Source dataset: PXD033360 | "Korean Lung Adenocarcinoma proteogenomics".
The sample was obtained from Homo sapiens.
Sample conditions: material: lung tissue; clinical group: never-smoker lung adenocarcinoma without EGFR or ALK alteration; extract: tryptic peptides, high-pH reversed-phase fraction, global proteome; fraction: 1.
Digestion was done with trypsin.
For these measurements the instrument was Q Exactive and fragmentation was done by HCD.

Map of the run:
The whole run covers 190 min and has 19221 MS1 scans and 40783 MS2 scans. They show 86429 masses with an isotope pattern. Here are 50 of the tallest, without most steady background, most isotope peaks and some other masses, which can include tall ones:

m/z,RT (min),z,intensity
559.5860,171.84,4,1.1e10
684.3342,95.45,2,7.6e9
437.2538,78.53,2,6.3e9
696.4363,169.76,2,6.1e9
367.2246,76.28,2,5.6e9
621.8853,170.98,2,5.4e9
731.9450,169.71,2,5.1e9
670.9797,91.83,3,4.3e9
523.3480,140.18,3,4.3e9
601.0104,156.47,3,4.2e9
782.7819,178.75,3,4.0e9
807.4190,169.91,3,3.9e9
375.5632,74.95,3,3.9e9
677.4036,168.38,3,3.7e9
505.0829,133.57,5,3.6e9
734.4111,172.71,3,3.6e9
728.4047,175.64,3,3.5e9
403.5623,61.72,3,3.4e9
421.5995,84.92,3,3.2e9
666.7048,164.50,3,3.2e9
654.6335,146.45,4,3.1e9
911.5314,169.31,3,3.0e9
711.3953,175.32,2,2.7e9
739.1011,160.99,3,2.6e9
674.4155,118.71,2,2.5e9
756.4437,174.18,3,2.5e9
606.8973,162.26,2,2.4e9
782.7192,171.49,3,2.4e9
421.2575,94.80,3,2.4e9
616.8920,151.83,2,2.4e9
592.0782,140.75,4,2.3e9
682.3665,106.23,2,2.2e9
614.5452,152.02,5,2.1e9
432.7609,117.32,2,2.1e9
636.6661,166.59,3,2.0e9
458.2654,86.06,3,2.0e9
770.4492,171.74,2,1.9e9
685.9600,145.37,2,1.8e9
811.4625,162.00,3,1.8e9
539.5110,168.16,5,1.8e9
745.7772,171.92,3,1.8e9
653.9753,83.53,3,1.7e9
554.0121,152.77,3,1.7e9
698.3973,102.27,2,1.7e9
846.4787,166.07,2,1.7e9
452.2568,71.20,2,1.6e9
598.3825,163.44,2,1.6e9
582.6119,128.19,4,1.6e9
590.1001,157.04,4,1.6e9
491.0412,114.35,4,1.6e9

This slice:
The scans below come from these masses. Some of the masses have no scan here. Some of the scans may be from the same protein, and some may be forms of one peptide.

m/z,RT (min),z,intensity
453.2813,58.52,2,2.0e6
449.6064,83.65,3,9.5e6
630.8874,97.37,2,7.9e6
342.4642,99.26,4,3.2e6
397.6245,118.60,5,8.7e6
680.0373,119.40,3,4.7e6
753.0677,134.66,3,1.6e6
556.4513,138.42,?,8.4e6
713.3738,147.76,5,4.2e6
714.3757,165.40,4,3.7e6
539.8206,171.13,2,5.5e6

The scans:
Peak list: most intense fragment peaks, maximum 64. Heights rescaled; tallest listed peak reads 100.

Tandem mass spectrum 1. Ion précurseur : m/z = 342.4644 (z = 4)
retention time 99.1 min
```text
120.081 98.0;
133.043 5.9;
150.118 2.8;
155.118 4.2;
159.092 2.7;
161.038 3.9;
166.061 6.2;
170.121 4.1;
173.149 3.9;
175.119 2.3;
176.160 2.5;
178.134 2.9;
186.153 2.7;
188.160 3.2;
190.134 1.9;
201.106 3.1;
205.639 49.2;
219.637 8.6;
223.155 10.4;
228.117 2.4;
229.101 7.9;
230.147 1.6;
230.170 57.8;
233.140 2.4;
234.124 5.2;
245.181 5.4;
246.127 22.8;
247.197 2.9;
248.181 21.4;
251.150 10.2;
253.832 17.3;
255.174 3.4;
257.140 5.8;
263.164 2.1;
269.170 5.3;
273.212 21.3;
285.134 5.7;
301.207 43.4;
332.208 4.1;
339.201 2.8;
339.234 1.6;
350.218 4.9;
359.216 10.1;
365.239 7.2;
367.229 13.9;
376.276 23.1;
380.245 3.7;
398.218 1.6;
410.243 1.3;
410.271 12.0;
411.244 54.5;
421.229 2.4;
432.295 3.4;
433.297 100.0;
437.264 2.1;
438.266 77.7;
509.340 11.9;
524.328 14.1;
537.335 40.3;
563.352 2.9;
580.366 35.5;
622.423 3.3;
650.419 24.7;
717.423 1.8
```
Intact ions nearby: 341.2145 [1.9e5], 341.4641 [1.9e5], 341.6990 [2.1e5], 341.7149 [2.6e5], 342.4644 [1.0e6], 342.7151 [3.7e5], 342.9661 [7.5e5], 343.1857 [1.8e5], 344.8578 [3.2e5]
Match: [TMT6plex]-AHVLHFGK[TMT6plex]
Confidence in the match: 0.99
Protein: Mini-chromosome maintenance complex-binding protein (MCMBP, Q9BTE3)
Peak annotations: y2 (433.297), imm(F) (120.081), b2 (438.266), tag ion (230.170), b1 (301.207), b3 (537.335), y3 (580.366), b4 (650.419), y1 (376.276), a1 (273.212), a2 (410.271), a3 (509.340), internal LH-CO (223.155), internal LH (251.150), y4++ (359.216), b2++ (219.637), internal HF-CO (257.140), internal HF (285.134), b3++ (269.170), internal HVL (350.218), a4 (622.423), b5+++ (263.164), y4 (717.423), internal LHF (398.218)

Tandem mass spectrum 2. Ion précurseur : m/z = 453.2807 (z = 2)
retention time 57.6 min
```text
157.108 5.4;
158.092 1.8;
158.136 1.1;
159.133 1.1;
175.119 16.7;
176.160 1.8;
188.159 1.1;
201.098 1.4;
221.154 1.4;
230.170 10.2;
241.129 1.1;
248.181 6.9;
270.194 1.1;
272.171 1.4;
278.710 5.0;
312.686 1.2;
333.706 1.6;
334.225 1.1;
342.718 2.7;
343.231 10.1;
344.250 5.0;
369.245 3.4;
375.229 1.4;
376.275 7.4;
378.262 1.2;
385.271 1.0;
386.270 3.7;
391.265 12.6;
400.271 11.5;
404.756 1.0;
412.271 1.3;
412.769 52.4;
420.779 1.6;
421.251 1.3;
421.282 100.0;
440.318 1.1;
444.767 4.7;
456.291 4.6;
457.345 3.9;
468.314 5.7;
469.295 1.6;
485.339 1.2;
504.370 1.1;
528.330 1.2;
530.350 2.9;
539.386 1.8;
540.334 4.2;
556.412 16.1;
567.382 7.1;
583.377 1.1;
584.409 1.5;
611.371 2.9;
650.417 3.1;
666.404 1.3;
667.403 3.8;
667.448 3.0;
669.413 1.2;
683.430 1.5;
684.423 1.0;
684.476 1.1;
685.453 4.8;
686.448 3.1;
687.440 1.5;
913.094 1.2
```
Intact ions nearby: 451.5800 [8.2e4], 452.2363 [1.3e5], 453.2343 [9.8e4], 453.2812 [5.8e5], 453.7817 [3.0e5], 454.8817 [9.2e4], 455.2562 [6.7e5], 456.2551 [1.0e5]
Match: none found

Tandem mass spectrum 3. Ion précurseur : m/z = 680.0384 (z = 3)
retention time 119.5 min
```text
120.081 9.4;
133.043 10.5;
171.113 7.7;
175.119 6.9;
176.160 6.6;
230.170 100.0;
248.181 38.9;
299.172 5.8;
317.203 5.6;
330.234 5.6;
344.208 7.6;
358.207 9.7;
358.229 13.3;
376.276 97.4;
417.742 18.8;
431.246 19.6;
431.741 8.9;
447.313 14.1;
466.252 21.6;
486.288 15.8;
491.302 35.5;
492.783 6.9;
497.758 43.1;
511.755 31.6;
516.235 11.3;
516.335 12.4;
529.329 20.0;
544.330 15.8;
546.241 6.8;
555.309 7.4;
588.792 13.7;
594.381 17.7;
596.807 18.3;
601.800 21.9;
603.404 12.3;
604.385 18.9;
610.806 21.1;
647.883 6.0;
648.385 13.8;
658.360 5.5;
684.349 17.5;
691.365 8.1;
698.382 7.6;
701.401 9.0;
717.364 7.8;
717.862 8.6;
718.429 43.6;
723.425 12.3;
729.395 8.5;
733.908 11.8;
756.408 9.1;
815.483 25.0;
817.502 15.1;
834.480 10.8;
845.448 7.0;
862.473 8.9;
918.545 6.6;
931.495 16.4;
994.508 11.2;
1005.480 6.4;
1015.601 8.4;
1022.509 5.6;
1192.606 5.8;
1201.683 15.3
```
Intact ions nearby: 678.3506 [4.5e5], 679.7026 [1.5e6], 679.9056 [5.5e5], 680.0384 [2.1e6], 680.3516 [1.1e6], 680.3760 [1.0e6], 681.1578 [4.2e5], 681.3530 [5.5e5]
Match: no reliable match

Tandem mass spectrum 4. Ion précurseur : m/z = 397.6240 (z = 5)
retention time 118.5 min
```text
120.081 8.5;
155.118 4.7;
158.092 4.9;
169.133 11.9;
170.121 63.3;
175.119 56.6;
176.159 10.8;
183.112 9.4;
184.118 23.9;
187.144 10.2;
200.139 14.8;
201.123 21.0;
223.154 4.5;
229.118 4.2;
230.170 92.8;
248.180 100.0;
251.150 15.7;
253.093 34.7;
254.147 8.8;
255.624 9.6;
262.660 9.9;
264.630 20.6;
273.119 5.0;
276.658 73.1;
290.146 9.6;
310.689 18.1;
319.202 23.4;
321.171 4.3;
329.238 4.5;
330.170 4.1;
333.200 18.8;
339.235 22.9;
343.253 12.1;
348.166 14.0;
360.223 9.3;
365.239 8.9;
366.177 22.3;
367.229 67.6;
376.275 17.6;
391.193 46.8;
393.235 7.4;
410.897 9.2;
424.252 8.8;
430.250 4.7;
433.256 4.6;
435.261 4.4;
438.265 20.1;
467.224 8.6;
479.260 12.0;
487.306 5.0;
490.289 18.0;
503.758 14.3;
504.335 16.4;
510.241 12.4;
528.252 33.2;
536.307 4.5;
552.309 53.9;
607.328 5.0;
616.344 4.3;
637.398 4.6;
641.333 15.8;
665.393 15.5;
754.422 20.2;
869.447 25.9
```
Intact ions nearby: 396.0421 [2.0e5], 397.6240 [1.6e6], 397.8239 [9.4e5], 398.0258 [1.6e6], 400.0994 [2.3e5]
Match: [TMT6plex]-HANIVTLHDLIHTDR
Confidence in the match: 0.99
Protein: Isoform 2 of Cyclin-dependent kinase 18 (CDK18, Q07002-3) (or a close relative)
Peak annotations: tag ion (230.170), b3++ (276.658), b1 (367.229), y1 (175.119), b3 (552.309), y3 (391.193), internal HD (253.093), y4 (528.252), y7 (869.447), b1++ (184.118), a1 (339.235), internal LHD (366.177), internal VT (201.123), y4++ (264.630), y6 (754.422), b2 (438.265), b4++ (333.200), y5 (641.333), internal LH (251.150), b4 (665.393), y8++ (503.758), y4-H2O (510.241), internal LHDL (479.260), y4-H2O++ (255.624), y2 (290.146), internal VT-H2O (183.112), b9+++ (410.897), b6-H2O++ (424.252), internal TLHD (467.224), y2-NH3 (273.119), b9-NH3++ (607.328), y1-NH3 (158.092), a4 (637.398), b6++ (433.256), internal LH-CO (223.154), y5++ (321.171), internal DL (229.118)

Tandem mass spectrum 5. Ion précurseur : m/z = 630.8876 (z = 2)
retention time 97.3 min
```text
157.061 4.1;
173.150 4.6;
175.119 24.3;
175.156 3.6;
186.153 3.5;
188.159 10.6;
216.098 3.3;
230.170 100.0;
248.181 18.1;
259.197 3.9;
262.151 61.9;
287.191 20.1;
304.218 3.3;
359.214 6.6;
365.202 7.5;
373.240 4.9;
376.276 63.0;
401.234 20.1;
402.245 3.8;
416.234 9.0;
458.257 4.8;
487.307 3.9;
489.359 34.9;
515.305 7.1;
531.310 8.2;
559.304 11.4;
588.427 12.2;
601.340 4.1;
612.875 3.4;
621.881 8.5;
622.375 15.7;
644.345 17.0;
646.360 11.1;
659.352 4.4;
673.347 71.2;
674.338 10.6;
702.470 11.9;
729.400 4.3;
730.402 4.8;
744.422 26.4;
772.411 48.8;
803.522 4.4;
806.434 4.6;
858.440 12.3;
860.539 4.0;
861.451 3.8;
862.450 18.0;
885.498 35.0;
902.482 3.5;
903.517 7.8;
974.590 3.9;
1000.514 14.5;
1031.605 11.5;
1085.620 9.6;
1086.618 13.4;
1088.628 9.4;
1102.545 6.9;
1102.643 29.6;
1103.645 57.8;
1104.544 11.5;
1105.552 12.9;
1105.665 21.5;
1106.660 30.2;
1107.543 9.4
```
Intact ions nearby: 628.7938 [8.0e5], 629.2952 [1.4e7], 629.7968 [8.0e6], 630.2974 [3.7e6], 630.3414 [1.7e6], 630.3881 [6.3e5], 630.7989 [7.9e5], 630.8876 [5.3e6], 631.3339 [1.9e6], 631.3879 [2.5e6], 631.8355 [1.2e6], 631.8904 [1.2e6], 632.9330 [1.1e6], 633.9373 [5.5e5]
Match: [TMT6plex]-GNGTNVIK[TMT6plex]
Confidence in the match: 0.99
Protein: Mitochondrial adenyl nucleotide antiporter SLC25A24 (SLC25A24, Q6NUK1)
Peak annotations: tag ion (230.170), b5 (673.347), y1 (376.276), b6 (772.411), b7 (885.498), y2 (489.359), a6 (744.422), b2 (401.234), b1 (287.191), parent-NH3++ (622.375), y3 (588.427), y4 (702.470), b4 (559.304), parent-H2O++ (621.881), a4 (531.310), a2 (373.240), b3 (458.257), y5 (803.522), y6 (860.539), y7 (974.590), a1 (259.197)

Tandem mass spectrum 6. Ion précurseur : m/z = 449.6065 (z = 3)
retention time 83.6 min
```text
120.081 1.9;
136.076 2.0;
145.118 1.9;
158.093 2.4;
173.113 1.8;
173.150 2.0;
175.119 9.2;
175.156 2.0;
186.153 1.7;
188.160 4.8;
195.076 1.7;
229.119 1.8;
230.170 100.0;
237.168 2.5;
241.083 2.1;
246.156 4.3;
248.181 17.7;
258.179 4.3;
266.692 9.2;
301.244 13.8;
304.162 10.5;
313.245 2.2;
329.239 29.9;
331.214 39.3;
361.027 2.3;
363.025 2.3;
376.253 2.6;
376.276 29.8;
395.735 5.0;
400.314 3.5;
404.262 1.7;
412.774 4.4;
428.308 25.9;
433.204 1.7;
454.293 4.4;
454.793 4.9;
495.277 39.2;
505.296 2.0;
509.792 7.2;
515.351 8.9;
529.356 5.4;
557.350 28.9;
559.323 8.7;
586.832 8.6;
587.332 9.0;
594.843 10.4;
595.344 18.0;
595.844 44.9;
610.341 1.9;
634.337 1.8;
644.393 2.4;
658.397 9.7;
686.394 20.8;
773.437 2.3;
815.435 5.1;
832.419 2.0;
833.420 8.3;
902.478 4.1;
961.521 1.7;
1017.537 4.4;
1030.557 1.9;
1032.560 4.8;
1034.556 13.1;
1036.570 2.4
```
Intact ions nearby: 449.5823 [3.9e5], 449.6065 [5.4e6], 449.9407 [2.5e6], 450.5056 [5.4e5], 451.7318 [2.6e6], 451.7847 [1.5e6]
Match: [TMT6plex]-VVEEERK[TMT6plex]
Confidence in the match: 0.99
Protein: Coiled-coil domain-containing protein 91 (CCDC91, Q7Z6B0)
Peak annotations: tag ion (230.170), y3++ (331.214), b1 (329.239), y1 (376.276), b3 (557.350), b2 (428.308), b4 (686.394), a1 (301.244), a4 (658.397), y2++ (266.692), y2-NH3 (515.351), y6++ (509.792), a3 (529.356), b5 (815.435), y4++ (395.735), y2-NH3++ (258.179), y5-NH3 (902.478), a2 (400.314), y3-NH3 (644.393), y4-NH3 (773.437)

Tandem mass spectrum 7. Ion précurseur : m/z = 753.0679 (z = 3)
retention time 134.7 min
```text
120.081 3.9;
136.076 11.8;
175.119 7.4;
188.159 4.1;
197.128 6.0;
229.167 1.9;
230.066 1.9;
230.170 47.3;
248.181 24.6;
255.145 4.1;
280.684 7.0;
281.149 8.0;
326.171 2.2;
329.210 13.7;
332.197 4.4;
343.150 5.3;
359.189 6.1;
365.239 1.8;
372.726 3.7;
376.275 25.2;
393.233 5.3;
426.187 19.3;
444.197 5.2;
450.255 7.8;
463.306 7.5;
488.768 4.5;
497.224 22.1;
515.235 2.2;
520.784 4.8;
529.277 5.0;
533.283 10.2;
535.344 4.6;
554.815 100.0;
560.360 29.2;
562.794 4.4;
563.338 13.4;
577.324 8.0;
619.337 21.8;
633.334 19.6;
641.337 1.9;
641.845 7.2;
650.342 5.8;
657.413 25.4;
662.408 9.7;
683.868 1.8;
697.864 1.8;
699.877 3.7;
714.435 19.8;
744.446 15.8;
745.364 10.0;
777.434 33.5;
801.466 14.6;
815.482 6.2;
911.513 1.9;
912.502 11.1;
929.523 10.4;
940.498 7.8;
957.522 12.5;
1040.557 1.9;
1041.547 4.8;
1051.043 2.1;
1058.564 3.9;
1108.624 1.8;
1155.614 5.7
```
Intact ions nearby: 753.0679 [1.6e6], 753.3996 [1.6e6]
Match: [TMT6plex]-SERDVSTPPTVLPDNFPR at M+1
Confidence in the match: 0.90
Protein: Insulin-like growth factor 2 (IGF2, P01344)
Peak annotations: tag ion (230.170), y8 (957.522), y4 (533.283), y6 (745.364), y8-NH3 (940.498), y1 (175.119), b10-H2O++ M+1 (641.845), b4++ (359.189), b10++ (650.342), y10 (1155.614), y9-H2O++ (520.784), b17++ (1041.547), y2-NH3 (255.145), y9 (1058.564), imm(F) (120.081), b11++ (699.877), y9-H2O (1040.557), b10-H2O++ (641.337)

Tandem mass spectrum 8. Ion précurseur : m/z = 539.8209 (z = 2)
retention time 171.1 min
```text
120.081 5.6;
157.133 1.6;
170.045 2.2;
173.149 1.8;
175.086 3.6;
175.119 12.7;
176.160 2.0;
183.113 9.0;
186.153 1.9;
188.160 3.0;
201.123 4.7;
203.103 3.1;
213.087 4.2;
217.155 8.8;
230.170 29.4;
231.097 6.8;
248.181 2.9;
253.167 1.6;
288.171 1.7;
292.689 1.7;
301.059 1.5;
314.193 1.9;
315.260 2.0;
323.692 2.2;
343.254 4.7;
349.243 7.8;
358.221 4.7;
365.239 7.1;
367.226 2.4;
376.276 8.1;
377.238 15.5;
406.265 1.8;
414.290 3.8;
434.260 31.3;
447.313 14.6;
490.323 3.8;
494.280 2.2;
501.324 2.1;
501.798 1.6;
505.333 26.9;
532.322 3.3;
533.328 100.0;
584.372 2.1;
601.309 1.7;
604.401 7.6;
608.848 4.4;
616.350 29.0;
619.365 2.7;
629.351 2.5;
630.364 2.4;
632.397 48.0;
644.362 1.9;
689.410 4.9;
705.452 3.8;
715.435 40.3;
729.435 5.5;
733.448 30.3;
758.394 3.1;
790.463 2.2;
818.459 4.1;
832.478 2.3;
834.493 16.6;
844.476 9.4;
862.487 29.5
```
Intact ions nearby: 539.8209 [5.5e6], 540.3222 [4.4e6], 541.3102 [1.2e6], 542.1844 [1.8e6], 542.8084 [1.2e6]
Match: [TMT6plex]-FGVVTEVV
Confidence in the match: 0.98
Protein: DAZ-associated protein 1 (DAZAP1, Q96EP5)
Peak annotations: b3 (533.328), b4 (632.397), b5-H2O (715.435), b2 (434.260), b5 (733.448), b6 (862.487), tag ion (230.170), a3 (505.333), a6 (834.493), b1 (377.238), b6-H2O (844.476), internal VT-H2O (183.113), y2 (217.155), a1 (349.243), a4 (604.401), internal TE (231.097), imm(F) (120.081), internal VT (201.123), internal TE-H2O (213.087), a5 (705.452), internal TE-CO (203.103), a2 (406.265)

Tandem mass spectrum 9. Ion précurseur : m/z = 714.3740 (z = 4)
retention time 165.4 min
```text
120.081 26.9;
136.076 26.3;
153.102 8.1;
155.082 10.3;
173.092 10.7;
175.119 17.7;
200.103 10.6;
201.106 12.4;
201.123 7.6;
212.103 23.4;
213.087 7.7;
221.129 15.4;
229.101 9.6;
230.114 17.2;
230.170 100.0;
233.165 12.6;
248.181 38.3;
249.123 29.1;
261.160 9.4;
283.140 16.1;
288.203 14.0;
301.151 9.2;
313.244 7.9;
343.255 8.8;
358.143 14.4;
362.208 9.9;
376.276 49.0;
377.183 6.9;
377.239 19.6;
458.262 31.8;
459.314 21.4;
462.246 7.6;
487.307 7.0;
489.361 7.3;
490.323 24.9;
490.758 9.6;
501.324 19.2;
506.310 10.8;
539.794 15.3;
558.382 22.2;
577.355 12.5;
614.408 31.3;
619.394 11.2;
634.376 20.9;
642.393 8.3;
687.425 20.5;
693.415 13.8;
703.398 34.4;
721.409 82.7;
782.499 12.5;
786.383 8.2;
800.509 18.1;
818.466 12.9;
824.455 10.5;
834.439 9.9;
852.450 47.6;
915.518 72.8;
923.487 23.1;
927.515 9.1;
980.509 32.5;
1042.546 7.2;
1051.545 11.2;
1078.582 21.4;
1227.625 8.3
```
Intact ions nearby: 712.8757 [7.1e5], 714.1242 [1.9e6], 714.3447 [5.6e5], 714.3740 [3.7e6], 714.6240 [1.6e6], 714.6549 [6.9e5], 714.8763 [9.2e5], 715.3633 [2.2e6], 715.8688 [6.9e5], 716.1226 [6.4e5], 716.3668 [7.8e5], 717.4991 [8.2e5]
Match: [TMT6plex]-FISGSMAGATAQTFIYPM[Oxidation]EVMK[TMT6plex]
Confidence in the match: 0.55
Other contenders: [TMT6plex]-FISGSMAGATAQTFIYPMEVM[Oxidation]K[TMT6plex] (prob. 0.35)
Protein: Mitochondrial adenyl nucleotide antiporter SLC25A24 (SLC25A24, Q6NUK1)
Peak annotations for the leading candidate: tag ion (230.170), b5 (721.409), y6-CH4SO (915.518), y1 (376.276), b6 (852.450), b5-H2O (703.398), b8 (980.509), imm(F) (120.081), imm(Y) (136.076), b2 (490.323), internal GAT-H2O (212.103), b7 (923.487), y7-CH4SO (1078.582), b4 (634.376), b1 (377.239), internal GAT (230.114), internal TAQ-H2O (283.140), a5 (693.415), y5-CH4SO (818.466), b3 (577.355), b9 (1051.545), internal AGA (200.103), a6 (824.455), internal TFI (362.208), b6-H2O (834.439), internal TAQ (301.151), internal QTF (377.183)

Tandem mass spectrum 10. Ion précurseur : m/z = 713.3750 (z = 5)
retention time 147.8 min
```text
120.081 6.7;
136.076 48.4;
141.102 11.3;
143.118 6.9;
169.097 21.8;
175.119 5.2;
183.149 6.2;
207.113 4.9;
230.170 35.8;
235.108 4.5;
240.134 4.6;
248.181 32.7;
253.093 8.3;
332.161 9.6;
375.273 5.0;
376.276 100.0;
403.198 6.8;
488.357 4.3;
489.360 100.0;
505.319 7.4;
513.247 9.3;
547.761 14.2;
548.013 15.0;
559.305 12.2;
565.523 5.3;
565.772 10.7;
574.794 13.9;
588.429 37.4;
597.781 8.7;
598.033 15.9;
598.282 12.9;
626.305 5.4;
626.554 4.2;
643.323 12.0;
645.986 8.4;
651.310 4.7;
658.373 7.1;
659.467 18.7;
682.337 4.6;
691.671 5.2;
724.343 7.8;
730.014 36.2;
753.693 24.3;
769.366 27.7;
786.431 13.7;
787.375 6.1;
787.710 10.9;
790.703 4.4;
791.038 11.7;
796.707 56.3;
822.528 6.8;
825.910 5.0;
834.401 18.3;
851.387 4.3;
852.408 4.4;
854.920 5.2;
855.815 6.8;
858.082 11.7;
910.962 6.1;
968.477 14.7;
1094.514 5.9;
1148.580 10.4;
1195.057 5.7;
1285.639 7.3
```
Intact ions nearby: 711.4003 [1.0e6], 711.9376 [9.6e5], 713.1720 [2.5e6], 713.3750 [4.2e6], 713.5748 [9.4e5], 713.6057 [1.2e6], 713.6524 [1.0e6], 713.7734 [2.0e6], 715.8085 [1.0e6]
Match: [TMT6plex]-FRDEELEHHDIGLDHDAELAPAYAVLK[TMT6plex] at M+1
Confidence in the match: 0.99
Protein: NADPH-dependent 3-demethoxyubiquinone 3-hydroxylase, mitochondrial (COQ7, Q99807)
Peak annotations: y2 (489.360), y1 (376.276), b18+++ (796.707), imm(Y) (136.076), y3 (588.429), b16+++ (730.014), tag ion (230.170), b10++ (769.366), b17+++ (753.693), internal AP (169.097), y4 (659.467), b19+++ (834.401), b14++ (968.477), b7++ (574.794), b8++ (643.323), b20+++ (858.082), internal AP-CO (141.102), b7 (1148.580), internal PAY (332.161), b10+++ (513.247), b14+++ (645.986), internal HD (253.093), b8 (1285.639), y5 (822.528), internal APAY (403.198), imm(F) (120.081), b13++ (910.962), b16++ (1094.514), b15+++ (691.671), b11++ (825.910), internal AY-CO (207.113), internal APA (240.134), internal AY (235.108)

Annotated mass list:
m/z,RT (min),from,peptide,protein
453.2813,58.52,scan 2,unlabelled,-
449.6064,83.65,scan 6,[TMT6plex]-VVEEERK[TMT6plex],CCDC91
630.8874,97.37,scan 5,[TMT6plex]-GNGTNVIK[TMT6plex],SLC25A24
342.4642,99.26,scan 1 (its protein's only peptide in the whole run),[TMT6plex]-AHVLHFGK[TMT6plex],MCMBP (rests on one peptide)
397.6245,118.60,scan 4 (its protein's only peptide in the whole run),[TMT6plex]-HANIVTLHDLIHTDR,CDK18 (or a close relative) (rests on one peptide)
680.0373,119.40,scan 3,unlabelled,-
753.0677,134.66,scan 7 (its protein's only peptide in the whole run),[TMT6plex]-SERDVSTPPTVLPDNFPR at M+1,IGF2 (rests on one peptide)
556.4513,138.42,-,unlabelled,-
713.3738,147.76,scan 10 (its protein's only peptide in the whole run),[TMT6plex]-FRDEELEHHDIGLDHDAELAPAYAVLK[TMT6plex] at M+1,COQ7 (rests on one peptide)
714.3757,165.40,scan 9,[TMT6plex]-FISGSMAGATAQTFIYPM[Oxidation]EVMK[TMT6plex] (site uncertain),SLC25A24
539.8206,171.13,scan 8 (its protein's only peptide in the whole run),[TMT6plex]-FGVVTEVV,DAZAP1 (rests on one peptide)

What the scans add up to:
- Scans 5 and 9: 2 peptides of Mitochondrial adenyl nucleotide antiporter SLC25A24 (SLC25A24, Q6NUK1). These scans cover residues 253-260 and 292-313 of its 477 residues.